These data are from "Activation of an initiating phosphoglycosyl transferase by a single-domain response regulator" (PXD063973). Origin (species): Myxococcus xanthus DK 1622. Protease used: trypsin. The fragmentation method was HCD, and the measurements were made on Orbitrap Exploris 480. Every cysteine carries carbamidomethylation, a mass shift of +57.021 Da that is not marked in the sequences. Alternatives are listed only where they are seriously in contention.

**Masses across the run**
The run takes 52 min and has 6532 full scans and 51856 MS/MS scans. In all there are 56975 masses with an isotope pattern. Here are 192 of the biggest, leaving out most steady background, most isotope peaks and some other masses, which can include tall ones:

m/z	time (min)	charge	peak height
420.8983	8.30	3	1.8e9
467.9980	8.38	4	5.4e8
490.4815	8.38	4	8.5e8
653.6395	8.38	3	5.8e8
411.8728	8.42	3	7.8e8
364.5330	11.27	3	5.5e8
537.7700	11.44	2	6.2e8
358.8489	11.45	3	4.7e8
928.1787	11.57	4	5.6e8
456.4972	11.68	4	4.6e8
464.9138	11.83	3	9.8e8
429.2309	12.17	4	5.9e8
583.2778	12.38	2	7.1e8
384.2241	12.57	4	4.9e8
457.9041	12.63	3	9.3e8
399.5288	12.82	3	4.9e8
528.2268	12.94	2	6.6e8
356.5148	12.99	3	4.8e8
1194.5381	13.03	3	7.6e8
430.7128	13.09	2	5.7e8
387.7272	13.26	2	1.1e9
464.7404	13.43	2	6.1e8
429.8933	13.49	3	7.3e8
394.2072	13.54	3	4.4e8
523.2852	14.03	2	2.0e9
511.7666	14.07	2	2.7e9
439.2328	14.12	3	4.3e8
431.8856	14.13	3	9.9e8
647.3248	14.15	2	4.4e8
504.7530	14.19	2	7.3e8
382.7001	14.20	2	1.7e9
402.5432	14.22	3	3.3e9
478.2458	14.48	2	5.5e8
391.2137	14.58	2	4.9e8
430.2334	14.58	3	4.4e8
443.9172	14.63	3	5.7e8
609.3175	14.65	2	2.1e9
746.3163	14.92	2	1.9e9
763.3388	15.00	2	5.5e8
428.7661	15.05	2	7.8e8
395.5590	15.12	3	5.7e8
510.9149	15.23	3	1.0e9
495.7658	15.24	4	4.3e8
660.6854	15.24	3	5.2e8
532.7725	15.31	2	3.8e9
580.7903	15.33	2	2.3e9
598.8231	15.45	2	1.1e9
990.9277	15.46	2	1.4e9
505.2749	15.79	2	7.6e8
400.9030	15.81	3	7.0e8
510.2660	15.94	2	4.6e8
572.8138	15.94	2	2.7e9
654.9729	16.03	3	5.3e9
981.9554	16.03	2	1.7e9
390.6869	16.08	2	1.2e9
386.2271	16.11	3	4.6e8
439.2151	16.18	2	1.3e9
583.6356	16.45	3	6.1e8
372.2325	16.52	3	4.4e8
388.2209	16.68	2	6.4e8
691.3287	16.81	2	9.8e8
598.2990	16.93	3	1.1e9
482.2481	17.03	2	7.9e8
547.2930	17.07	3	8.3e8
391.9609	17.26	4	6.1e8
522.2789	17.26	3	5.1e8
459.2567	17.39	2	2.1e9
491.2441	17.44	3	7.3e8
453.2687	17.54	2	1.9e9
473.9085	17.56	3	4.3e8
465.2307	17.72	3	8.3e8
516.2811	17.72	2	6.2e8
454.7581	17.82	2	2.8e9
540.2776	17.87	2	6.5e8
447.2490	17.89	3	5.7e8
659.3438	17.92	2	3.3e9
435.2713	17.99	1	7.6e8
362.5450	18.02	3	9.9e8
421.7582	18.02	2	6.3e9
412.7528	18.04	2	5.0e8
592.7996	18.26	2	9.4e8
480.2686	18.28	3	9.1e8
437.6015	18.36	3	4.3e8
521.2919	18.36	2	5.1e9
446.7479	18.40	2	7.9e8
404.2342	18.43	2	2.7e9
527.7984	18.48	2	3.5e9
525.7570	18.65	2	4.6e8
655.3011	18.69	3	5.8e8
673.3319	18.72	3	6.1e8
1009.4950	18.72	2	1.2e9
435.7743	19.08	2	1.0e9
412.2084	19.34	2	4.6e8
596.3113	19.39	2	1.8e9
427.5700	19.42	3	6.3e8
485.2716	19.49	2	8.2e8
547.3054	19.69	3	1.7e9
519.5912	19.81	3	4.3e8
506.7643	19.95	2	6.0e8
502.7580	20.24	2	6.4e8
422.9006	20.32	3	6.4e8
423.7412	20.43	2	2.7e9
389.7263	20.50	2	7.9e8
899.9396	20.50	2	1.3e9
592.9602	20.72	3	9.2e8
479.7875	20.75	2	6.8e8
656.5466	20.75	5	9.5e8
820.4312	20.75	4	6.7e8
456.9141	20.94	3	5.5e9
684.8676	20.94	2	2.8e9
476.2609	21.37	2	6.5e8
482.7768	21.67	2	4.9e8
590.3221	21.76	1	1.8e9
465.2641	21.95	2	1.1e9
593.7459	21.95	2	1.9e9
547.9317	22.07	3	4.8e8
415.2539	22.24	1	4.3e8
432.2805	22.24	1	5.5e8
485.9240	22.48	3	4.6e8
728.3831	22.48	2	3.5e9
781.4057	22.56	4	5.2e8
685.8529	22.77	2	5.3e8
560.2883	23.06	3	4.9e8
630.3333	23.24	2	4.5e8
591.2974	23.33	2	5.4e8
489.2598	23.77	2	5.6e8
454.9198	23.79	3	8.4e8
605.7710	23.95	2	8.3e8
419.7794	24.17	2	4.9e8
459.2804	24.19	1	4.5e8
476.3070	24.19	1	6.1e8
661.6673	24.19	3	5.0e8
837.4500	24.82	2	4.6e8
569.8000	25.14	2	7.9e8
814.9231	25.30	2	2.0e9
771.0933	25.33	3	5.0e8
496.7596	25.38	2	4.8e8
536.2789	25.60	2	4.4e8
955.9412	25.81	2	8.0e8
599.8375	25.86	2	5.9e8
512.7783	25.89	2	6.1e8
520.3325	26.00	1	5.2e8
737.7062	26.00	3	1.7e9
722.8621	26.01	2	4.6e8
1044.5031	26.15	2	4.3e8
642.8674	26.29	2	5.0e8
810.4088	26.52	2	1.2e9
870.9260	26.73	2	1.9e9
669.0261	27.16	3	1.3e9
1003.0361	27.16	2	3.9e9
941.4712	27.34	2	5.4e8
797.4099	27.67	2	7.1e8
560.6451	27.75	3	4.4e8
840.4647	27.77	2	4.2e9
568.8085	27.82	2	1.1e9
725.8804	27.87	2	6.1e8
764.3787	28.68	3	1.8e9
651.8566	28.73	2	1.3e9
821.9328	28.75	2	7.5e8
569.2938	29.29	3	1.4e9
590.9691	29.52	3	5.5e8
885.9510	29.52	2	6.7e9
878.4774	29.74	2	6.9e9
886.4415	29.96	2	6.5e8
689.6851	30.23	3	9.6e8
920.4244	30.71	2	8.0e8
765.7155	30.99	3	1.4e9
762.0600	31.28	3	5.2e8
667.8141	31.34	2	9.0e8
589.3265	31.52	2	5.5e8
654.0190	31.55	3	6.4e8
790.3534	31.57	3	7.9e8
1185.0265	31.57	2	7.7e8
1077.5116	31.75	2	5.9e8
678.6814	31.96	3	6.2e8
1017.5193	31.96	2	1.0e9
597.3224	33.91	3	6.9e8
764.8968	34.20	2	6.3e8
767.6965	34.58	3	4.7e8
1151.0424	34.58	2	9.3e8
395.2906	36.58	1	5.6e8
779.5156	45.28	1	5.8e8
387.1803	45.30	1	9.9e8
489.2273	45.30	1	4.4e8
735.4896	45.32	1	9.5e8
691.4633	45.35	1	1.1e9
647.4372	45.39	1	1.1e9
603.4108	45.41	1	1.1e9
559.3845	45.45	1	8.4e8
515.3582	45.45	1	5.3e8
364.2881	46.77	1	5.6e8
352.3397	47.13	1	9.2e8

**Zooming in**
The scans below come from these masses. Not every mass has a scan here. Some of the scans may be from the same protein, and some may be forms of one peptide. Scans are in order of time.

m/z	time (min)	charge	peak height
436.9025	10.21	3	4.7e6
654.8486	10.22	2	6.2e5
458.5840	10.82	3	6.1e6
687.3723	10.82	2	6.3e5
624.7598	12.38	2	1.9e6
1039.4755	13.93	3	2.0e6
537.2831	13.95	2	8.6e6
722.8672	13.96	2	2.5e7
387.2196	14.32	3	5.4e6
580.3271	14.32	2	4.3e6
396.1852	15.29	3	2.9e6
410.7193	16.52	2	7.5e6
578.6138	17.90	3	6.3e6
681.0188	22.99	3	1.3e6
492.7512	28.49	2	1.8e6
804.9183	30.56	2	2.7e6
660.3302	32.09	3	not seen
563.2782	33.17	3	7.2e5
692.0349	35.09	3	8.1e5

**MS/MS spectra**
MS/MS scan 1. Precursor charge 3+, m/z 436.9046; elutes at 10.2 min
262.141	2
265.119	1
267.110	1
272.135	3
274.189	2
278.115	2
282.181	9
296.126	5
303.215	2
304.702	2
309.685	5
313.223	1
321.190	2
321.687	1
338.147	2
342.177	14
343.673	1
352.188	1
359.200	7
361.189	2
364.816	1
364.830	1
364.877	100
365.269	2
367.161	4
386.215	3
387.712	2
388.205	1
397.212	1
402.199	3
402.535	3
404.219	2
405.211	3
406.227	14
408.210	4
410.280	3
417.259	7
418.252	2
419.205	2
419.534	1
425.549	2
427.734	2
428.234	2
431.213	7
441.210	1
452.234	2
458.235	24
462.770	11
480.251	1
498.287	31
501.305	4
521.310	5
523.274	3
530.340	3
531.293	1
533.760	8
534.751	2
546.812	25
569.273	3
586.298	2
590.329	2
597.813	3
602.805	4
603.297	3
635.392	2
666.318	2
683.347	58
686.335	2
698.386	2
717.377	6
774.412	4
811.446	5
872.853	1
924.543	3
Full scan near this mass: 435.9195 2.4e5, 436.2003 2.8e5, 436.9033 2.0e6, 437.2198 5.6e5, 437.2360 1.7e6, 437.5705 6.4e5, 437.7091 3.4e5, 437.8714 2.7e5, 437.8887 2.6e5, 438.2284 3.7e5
Peak assignments: internal PAL at 282.181, b3-H2O at 296.126, internal ALK at 313.223, y6++ at 342.177, y3 at 361.189, y10+++ at 364.877, b4-H2O at 367.161, y7++ at 406.227, internal PALK at 410.280, y4-NH3 at 441.210, y4 at 458.235, y8++ at 462.770, b5-H2O at 480.251, y9++ at 498.287, y10++ at 546.812, y5-NH3 at 569.273, y5 at 586.298, y11++ at 590.329, internal PALKPQ at 635.392, y6-NH3 at 666.318, y6 at 683.347, y7 at 811.446, y8 at 924.543
Rank 1: ESPALKPQPEGR
Probability correct: 90%
Protein: Conserved domain protein (MXAN_5724, Q1D0G1)

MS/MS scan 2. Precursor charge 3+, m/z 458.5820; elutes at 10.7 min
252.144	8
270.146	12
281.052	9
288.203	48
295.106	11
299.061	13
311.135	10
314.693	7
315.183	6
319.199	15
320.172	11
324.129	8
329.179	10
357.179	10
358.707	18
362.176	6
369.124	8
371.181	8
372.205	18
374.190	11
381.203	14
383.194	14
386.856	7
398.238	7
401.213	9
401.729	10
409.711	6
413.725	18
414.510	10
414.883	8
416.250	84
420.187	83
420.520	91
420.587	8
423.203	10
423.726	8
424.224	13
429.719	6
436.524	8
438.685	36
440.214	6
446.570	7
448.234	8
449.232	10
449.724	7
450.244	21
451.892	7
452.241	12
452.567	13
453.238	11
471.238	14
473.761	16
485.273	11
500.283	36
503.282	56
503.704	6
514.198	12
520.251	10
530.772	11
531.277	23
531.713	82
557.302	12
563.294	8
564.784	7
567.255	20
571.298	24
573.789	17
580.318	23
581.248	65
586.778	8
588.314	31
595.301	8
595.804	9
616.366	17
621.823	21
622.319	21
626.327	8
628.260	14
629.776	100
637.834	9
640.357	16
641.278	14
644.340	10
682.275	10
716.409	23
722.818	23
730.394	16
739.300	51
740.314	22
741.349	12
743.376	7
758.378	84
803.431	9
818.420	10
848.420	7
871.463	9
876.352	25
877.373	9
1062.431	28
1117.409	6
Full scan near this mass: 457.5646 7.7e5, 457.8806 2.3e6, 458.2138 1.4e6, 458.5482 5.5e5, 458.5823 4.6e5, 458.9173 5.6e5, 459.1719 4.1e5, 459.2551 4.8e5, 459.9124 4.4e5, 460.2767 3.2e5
Peak assignments: y5++ at 252.144, internal PAT at 270.146, y3 at 319.199, internal SPAT at 357.179, b7-NH3++ at 371.181, y4-H2O at 398.238, y4 at 416.250, b9-NH3++ at 471.238, y5-H2O at 485.273, y5 at 503.282, b5 at 557.302, y11-H2O++ at 571.298, y6 at 616.366, b6-H2O at 626.327, b6 at 644.340, b7-NH3 at 741.349, b7 at 758.378, b8 at 871.463
Rank 1: TIRGESNLSPATK
Probability correct: 99%
Protein: Valine--tRNA ligase (valS, Q1D3Z2)

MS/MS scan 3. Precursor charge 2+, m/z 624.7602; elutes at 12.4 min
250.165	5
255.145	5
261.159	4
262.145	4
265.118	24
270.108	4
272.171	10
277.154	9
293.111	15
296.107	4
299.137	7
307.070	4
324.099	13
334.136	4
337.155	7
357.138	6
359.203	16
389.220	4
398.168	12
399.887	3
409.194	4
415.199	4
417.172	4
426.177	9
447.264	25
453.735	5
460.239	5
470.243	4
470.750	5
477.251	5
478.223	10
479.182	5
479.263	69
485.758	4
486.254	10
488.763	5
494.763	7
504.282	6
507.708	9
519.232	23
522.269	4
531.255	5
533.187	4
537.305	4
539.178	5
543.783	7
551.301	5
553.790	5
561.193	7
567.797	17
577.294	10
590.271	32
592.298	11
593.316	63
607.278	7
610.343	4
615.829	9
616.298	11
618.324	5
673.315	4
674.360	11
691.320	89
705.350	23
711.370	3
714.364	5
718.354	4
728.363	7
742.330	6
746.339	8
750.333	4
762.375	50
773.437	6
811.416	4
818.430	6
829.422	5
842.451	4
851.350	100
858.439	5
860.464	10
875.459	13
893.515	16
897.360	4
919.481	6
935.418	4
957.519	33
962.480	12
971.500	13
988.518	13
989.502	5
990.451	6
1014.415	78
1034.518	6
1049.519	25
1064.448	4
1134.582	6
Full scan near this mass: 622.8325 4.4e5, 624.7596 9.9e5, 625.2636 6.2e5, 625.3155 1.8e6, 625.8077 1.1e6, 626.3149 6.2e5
Peak assignments: y2-NH3 at 255.145, y2 at 272.171, y6-H2O++ at 337.155, y3 at 359.203, b3 at 398.168, y7-H2O++ at 417.172, y7++ at 426.177, y8++ at 507.708, y4 at 519.232, y5 at 590.271, y6 at 691.320, y7 at 851.350, y8 at 1014.415
Rank 1: AYYCTACSPR
Probability correct: 99%
Protein: Valine--tRNA ligase (valS, Q1D3Z2)

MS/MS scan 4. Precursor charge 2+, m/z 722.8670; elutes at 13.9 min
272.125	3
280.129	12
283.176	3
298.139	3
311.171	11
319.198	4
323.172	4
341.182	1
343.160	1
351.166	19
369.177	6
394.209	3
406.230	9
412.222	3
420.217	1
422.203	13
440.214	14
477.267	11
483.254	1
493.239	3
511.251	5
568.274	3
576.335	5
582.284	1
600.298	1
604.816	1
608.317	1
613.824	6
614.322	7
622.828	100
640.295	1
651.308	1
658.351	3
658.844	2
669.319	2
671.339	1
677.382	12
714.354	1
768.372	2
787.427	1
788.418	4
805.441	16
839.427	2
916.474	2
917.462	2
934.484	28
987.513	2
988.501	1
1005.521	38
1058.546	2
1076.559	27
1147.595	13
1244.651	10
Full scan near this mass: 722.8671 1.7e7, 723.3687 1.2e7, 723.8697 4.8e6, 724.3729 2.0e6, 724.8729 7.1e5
Peak assignments: internal AAE at 272.125, b3-H2O at 280.129, b3 at 298.139, internal APAA at 311.171, y3 at 319.198, a4 at 341.182, internal AAAE at 343.160, b4-H2O at 351.166, b4 at 369.177, y4 at 406.230, a5 at 412.222, b5-H2O at 422.203, b5 at 440.214, y5 at 477.267, a6 at 483.254, b6-H2O at 493.239, b6 at 511.251, internal PAAAEQ at 568.274, y6 at 576.335, y13-H2O++ at 613.824, y13-H2O++ 13C at 614.322, y13++ at 622.828, b7 at 640.295, y14++ at 658.351, y7 at 677.382, precursor-NH3++ at 714.354, y8-H2O at 787.427, y8-NH3 at 788.418, y8 at 805.441, y9-H2O at 916.474, y9-NH3 at 917.462, y9 at 934.484, y10-H2O at 987.513, y10-NH3 at 988.501, y10 at 1005.521, y11-H2O at 1058.546, y11 at 1076.559, y12 at 1147.595, y13 at 1244.651
Rank 1: EAPAAAEQTVASTAK
Probability correct: 99%
Protein: Valine--tRNA ligase (valS, Q1D3Z2)

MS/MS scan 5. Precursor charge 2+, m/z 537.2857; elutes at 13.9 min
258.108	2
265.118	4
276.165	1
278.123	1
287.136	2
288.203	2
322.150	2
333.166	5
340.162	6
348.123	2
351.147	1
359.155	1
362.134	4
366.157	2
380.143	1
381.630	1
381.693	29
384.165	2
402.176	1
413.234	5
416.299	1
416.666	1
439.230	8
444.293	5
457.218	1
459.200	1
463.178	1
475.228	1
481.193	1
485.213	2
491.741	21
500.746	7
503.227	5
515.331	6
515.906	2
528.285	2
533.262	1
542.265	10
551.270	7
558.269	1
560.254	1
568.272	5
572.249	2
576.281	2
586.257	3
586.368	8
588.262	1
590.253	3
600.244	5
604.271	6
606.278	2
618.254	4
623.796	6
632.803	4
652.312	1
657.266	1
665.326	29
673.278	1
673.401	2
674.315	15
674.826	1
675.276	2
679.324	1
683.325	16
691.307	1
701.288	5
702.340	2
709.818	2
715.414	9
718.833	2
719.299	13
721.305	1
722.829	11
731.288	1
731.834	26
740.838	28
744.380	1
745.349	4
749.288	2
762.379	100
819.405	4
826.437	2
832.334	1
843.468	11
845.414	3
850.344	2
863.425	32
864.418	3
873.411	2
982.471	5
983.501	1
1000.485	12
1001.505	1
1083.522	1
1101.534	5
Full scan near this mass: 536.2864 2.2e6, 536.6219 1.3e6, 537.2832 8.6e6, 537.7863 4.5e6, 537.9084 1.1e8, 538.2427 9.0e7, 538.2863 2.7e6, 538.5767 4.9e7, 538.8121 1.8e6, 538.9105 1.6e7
Peak assignments: y2 at 288.203, b3 at 359.155, y8-H2O++ at 413.234, y4 at 444.293, y5 at 515.331, y6 at 586.368, y7 at 715.414, y8-NH3 at 826.437, y8 at 843.468
Rank 1: TEQEAAGVLR
Probability correct: 90%
Protein: Valine--tRNA ligase (valS, Q1D3Z2)
Apparently also in the isolation window: MDTYTHTPPEYTR/3 at m/z 537.91, with y2 at 276.165, b3 at 348.123, y3 at 439.230, y4 at 568.272, y5 at 665.326, b6 at 749.288, y6 at 762.379, b7 at 850.344, y7 at 863.425, y8 at 1000.485, y9 at 1101.534

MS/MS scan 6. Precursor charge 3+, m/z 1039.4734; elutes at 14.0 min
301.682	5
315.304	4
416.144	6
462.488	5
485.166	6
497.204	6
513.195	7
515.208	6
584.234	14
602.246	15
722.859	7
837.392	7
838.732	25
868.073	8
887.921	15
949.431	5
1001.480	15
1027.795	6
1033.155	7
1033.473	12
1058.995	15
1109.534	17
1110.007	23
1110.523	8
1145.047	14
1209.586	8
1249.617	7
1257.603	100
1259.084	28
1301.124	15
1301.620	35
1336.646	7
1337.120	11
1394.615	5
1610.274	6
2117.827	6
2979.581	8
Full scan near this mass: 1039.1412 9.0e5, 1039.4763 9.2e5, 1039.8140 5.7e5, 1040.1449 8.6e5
Peak assignments: b6-H2O at 497.204, b6 at 515.208, b7-H2O at 584.234, b7 at 602.246, y14++ at 722.859, y16++ at 837.392, y17++ at 887.921, y20++ at 1001.480, precursor-H2O+++ at 1033.155, y10 at 1033.473, y21++ at 1058.995, y22++ at 1109.534, y23++ at 1145.047, y25++ at 1257.603, y26++ at 1301.124, y26++ 13C at 1301.620, y27++ at 1336.646
Rank 1: VDGGDASPQATDGAVTNDSRPATTDEAAAQAR isolated at M+1
Probability correct: 80%
Also possible: VDGGDASPQ(deam)ATDGAVTNDSRPATTDEAAAQAR 10%
A deamidated peptide is hard to tell from a heavier isotope of the unmodified one.
Protein: Uncharacterized protein (MXAN_3056, Q1D7V9)

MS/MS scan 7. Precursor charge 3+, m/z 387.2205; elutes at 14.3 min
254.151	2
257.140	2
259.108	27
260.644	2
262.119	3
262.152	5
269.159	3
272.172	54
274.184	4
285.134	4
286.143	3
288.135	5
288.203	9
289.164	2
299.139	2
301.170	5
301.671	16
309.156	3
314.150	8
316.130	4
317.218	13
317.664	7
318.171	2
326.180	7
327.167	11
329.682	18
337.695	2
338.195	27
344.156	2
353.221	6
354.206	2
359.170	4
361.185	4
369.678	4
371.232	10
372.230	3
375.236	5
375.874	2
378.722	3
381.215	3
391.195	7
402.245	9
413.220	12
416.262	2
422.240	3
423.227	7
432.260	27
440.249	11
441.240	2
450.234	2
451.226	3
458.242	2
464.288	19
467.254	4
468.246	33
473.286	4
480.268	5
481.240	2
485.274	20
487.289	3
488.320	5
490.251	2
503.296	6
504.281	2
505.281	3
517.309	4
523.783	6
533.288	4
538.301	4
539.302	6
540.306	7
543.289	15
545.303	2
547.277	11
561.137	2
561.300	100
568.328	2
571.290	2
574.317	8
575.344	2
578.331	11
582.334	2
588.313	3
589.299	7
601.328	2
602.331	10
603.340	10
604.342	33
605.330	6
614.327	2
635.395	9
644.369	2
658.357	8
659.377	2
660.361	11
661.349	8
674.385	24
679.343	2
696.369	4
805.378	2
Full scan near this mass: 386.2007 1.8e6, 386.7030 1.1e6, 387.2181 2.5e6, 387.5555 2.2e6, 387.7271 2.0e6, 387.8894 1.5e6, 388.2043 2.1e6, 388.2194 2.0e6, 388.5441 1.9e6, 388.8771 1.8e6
Peak assignments: y3 at 317.218, y6-NH3++ at 329.682, y6++ at 338.195, b3-H2O at 353.221, b3-NH3 at 354.206, internal PNF at 359.170, b3 at 371.232, precursor-H2O+++ at 381.215, b7-H2O++ at 413.220, y8-NH3++ at 451.226, internal PNFV at 458.242, y4 at 464.288, b4-NH3 at 468.246, b4 at 485.274, y5-NH3 at 561.300, y5 at 578.331, b5 at 582.334, y6-NH3 at 658.357, b6-NH3 at 679.343, b6 at 696.369
Rank 1: KLENPNFVAK
Probability correct: 98%
Protein: Valine--tRNA ligase (valS, Q1D3Z2)

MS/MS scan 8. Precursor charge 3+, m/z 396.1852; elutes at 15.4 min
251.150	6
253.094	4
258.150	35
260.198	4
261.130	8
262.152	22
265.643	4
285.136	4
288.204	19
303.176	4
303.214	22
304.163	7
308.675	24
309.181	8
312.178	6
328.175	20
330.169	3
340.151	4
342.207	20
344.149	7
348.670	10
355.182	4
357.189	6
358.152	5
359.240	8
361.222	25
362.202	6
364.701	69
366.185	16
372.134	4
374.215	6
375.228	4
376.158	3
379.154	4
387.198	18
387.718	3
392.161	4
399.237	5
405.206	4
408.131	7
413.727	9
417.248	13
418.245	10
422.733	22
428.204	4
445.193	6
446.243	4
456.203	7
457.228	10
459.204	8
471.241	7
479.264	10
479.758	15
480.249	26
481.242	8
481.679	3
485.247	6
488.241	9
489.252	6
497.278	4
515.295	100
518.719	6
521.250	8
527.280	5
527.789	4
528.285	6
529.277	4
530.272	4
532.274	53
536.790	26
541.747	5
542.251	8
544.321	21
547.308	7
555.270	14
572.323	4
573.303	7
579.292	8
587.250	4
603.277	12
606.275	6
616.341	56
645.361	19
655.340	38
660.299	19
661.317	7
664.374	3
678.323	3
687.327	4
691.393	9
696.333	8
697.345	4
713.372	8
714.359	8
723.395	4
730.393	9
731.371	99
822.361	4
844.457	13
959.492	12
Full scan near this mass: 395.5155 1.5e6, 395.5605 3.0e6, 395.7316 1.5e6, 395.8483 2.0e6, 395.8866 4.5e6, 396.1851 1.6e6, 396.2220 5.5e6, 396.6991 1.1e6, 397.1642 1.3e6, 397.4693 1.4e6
Peak assignments: y4++ at 261.130, y2 at 262.152, y3 at 361.222, y4 at 521.250, y6 at 822.361
Rank 1: NIHDWCVSR
Probability correct: 85%
Also possible: another sequence or form 15%
Protein: Valine--tRNA ligase (valS, Q1D3Z2)
Apparently also in the isolation window: IIDINTPDRK/3 at m/z 395.56, with y2 at 303.214, y3 at 418.245, y4 at 515.295, y5 at 616.341, y6 at 730.393

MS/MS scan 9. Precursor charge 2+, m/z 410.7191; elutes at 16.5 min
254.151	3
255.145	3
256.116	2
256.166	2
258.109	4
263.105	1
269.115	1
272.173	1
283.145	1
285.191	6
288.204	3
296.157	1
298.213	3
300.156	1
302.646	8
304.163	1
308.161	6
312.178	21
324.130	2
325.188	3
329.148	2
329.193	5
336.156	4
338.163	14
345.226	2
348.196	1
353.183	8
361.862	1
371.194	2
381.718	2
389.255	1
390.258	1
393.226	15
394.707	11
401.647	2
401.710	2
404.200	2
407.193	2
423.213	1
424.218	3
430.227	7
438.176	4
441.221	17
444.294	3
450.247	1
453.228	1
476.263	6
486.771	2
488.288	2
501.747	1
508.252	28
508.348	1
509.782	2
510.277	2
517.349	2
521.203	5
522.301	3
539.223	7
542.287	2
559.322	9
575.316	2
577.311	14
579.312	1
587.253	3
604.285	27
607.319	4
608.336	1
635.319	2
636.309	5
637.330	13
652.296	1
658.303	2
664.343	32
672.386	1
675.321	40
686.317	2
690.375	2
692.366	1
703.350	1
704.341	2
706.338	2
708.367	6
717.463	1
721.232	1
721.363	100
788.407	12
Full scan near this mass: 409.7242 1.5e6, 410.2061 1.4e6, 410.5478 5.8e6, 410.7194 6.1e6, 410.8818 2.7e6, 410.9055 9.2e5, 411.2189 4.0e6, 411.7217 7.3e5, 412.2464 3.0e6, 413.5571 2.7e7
Peak assignments: y5++ at 304.163, internal GGVD at 329.148, y3 at 393.226, precursor-H2O++ at 401.710, y4 at 508.252, y5 at 607.319, y6 at 664.343, y7-H2O at 703.350, y7-NH3 at 704.341, y7 at 721.363
Rank 1: VGGVDFAR
Probability correct: 98%
Protein: Valine--tRNA ligase (valS, Q1D3Z2)
Apparently also in the isolation window: EQLALAYEHR/3 at m/z 410.55, with b2 at 258.109, y2 at 312.178, b3 at 371.194, y3 at 441.221, y4 at 604.285, y5 at 675.321, y6 at 788.407

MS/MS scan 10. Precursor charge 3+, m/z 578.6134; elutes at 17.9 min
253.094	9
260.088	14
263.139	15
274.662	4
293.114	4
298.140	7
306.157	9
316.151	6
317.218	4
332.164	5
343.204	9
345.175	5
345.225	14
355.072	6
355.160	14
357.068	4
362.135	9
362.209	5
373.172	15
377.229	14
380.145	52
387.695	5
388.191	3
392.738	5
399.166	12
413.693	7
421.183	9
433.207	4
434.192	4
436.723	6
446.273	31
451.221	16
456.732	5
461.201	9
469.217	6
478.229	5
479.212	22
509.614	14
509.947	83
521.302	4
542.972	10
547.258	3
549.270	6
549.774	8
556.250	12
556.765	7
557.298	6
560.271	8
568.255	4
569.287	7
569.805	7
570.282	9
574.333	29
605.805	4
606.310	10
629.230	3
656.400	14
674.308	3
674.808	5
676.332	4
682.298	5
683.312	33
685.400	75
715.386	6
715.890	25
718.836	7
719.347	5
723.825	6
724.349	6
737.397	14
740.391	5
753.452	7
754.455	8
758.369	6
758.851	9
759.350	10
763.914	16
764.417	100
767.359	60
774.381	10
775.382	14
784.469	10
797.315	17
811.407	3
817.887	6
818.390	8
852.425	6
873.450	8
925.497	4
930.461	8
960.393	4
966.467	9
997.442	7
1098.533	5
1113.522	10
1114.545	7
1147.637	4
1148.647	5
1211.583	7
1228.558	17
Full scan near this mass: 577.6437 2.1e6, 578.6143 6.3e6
Peak assignments: internal PAH at 306.157, y3 at 345.225, internal PAHD at 421.183, y4 at 446.273, internal PAHDF at 568.255, y5 at 574.333, y11-H2O++ at 674.308, y11-NH3++ at 674.808, internal PAHDFN at 682.298, y11++ at 683.312, y12++ at 718.836, b13++ at 723.825, y6 at 737.397, y13-NH3++ at 758.851, y13-NH3++ 13C at 759.350, y13++ at 767.359, y14++ at 817.887, y14++ 13C at 818.390, y7 at 852.425, y8 at 966.467, b9 at 997.442, y10 at 1228.558
Rank 1: VTPAHDFNDYQTGLR
Probability correct: 99%
Protein: Valine--tRNA ligase (valS, Q1D3Z2)

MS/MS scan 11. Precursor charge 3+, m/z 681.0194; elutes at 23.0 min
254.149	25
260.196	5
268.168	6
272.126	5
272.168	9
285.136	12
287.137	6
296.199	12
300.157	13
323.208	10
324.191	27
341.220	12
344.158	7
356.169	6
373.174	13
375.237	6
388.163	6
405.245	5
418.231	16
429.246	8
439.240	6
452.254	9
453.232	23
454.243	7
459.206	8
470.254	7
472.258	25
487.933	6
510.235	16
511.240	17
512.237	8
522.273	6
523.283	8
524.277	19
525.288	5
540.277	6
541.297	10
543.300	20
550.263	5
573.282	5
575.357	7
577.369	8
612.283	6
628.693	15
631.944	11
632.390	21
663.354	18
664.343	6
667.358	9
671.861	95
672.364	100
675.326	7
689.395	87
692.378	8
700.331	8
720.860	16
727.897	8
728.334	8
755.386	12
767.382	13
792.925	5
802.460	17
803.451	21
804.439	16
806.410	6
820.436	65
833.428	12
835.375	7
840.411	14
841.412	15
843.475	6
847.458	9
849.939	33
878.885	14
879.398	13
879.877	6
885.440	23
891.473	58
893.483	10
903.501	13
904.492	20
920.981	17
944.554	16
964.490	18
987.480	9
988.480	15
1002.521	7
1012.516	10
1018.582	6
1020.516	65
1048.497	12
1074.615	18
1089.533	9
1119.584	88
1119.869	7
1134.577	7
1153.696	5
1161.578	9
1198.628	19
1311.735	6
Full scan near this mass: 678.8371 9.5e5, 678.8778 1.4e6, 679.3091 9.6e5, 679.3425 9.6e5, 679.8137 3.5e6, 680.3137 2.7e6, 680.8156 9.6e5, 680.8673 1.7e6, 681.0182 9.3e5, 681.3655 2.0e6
Peak assignments: b3-H2O at 254.149, b3 at 272.168, b6-H2O at 439.240, y4 at 472.258, y5 at 543.300, b15++ at 692.378, y7 at 755.386, y15++ at 792.925, y17-NH3++ at 841.412, y17++ at 849.939, y18++ at 885.440, y19++ at 920.981, y20++ at 964.490, y9 at 1012.516, y11 at 1198.628, y12 at 1311.735
Rank 1: LSAAGGMAAISVEKPDAPPMK
Probability correct: 90%
Protein: Adventurous gliding motility protein AglU (aglU, Q1D806)
Apparently also in the isolation window: TGQGLTPSVVAMAK/2 at m/z 680.37, with b3 at 287.137, b4 at 344.158, y8 at 802.460, y9 at 903.501

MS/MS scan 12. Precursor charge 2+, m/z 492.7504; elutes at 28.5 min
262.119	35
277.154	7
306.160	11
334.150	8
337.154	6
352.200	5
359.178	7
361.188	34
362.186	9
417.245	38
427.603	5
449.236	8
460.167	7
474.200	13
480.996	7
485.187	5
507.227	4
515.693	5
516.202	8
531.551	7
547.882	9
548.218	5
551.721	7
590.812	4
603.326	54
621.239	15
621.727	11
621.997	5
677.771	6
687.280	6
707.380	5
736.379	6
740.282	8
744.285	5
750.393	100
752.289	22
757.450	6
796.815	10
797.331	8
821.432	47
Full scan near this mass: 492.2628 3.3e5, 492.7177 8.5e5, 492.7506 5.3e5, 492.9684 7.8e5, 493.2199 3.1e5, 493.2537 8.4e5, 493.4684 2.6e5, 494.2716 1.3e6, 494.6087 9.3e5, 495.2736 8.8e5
Peak assignments: y3 at 417.245, y4 at 603.326, y5 at 750.393, y6 at 821.432
Rank 1: YAFWLER
Probability correct: 98%
Protein: Valine--tRNA ligase (valS, Q1D3Z2)

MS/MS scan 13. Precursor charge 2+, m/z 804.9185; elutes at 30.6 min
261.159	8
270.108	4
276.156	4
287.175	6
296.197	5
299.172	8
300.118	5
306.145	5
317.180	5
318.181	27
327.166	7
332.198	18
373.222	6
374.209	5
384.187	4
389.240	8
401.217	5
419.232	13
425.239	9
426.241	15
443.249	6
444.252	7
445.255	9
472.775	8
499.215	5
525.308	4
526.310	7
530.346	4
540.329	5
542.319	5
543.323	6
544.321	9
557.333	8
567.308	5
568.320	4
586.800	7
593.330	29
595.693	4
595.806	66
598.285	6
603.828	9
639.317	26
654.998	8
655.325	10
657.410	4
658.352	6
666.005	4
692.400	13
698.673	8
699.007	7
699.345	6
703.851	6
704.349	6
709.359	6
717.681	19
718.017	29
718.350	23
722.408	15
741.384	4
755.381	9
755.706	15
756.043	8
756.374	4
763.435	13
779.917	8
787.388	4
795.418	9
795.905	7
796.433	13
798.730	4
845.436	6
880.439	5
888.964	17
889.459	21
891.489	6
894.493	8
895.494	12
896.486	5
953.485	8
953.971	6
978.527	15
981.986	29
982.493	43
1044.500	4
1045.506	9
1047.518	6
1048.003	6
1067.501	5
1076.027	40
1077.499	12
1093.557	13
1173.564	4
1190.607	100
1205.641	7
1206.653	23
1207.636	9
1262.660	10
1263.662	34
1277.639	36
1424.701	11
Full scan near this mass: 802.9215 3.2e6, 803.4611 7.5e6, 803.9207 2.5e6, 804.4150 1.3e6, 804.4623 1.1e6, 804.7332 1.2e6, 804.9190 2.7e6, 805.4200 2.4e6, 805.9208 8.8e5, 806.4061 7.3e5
Peak assignments: y2 at 276.156, internal QAV at 299.172, internal SPD at 300.118, internal AFS at 306.145, internal GFL at 318.181, b3 at 332.198, y3 at 389.240, b4-H2O at 401.217, b4 at 419.232, internal PDSQA at 499.215, y11-H2O++ at 586.800, y5 at 593.330, y11++ at 595.806, internal PDSQAV at 598.285, y12++ at 639.317, y6 at 692.400, y13-H2O++ at 703.851, y13-NH3++ at 704.349, b7 at 718.350, y7 at 763.435, precursor-H2O++ at 795.905, y8 at 891.489, y9 at 978.527, y10 at 1093.557, y11 at 1190.607, y12 at 1277.639, y13 at 1424.701
Rank 1: LAFSPDSQAVGFLEK
Probability correct: 99%
Protein: Adventurous gliding motility protein AglU (aglU, Q1D806)

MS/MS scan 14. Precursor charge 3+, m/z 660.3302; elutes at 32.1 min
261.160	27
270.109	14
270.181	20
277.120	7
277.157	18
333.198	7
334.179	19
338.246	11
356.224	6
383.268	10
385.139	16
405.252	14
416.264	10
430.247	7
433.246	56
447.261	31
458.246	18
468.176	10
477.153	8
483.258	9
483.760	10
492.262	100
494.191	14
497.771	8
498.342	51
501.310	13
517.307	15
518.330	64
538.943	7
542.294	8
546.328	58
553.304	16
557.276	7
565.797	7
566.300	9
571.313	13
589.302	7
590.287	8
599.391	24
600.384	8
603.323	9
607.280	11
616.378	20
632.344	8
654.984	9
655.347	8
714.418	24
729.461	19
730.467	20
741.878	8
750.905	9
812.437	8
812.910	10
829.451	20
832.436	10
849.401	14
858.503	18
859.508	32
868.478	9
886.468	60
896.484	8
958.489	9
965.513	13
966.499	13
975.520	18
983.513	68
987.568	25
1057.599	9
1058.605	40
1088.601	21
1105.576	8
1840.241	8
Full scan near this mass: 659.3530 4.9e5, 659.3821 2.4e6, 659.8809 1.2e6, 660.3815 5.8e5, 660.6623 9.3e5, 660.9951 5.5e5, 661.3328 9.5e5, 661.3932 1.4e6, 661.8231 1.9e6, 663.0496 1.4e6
Peak assignments: no assignments
Rank 1: unidentified
Seems to contain ions of: LFAQELVTGLAR/2 at m/z 659.38, with b2 at 261.160, y4 at 416.264, y5 at 517.307, b5 at 589.302, y6 at 616.378, y7 at 729.461, y8 at 858.503, y10 at 1057.599

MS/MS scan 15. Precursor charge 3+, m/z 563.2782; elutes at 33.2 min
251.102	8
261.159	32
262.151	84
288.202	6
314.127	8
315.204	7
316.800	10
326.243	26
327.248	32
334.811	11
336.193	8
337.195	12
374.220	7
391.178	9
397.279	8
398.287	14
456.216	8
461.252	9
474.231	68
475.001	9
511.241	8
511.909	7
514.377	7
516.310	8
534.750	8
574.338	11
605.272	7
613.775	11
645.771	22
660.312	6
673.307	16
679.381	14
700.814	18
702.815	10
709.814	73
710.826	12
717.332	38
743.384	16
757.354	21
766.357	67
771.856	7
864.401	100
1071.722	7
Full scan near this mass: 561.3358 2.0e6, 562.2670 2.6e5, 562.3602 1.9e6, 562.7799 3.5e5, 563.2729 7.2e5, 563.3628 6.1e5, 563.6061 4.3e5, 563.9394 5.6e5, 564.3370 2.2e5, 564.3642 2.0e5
Peak assignments: no assignments
Rank 1: unknown

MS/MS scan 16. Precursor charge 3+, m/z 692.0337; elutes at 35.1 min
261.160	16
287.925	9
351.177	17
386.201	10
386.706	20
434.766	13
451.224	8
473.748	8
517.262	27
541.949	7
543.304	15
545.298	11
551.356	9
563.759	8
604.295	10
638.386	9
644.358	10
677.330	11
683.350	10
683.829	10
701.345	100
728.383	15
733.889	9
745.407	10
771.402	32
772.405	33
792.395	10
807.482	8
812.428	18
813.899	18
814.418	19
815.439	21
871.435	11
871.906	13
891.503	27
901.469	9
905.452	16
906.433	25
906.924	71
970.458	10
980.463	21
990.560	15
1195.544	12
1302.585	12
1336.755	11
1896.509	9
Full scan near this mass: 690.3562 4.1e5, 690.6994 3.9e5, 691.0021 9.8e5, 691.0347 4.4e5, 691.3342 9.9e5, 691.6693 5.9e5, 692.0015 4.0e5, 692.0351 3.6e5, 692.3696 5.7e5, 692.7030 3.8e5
Peak assignments: y7++ at 351.177, y5 at 517.262, b6 at 551.356, y6 at 604.295, y7 at 701.345
Rank 1: AAPVVLGTAVSYMLPSPDGTK
Probability correct: 90%
Protein: Adventurous gliding motility protein AglU (aglU, Q1D806)

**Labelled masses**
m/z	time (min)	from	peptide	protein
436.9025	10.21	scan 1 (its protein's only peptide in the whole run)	ESPALKPQPEGR	Conserved domain protein (Q1D0G1) (rests on one peptide)
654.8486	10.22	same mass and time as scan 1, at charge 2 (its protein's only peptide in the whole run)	ESPALKPQPEGR	Conserved domain protein (Q1D0G1) (rests on one peptide)
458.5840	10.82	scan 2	TIRGESNLSPATK	valS
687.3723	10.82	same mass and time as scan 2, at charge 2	TIRGESNLSPATK	valS
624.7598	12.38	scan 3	AYYCTACSPR	valS
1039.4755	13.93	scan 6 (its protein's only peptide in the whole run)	VDGGDASPQATDGAVTNDSRPATTDEAAAQAR isolated at M+1 (uncertain)	Uncharacterized protein (Q1D7V9) (rests on one peptide)
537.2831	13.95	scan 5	TEQEAAGVLR	valS
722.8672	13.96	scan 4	EAPAAAEQTVASTAK	valS
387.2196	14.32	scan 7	KLENPNFVAK	valS
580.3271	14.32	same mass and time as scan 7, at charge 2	KLENPNFVAK	valS
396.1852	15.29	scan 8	NIHDWCVSR	valS
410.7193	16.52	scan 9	VGGVDFAR	valS
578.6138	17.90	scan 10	VTPAHDFNDYQTGLR	valS
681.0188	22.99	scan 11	LSAAGGMAAISVEKPDAPPMK	aglU
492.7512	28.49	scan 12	YAFWLER	valS
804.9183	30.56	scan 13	LAFSPDSQAVGFLEK	aglU
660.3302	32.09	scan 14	not assigned	-
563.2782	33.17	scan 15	not assigned	-
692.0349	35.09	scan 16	AAPVVLGTAVSYMLPSPDGTK	aglU

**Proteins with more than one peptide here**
- Scans 2, 3, 4, 5, 7, 8, 9, 10 and 12: 9 peptides of Valine--tRNA ligase (valS, Q1D3Z2). These scans cover residues 21-27, 279-293, 402-410, 420-429, 445-452, 792-804, 882-901 and 1097-1111 of its 1306 residues.
- Scans 11, 13 and 16: 3 peptides of Adventurous gliding motility protein AglU (aglU, Q1D806). These scans cover residues 162-182, 226-246 and 341-355 of its 547 residues.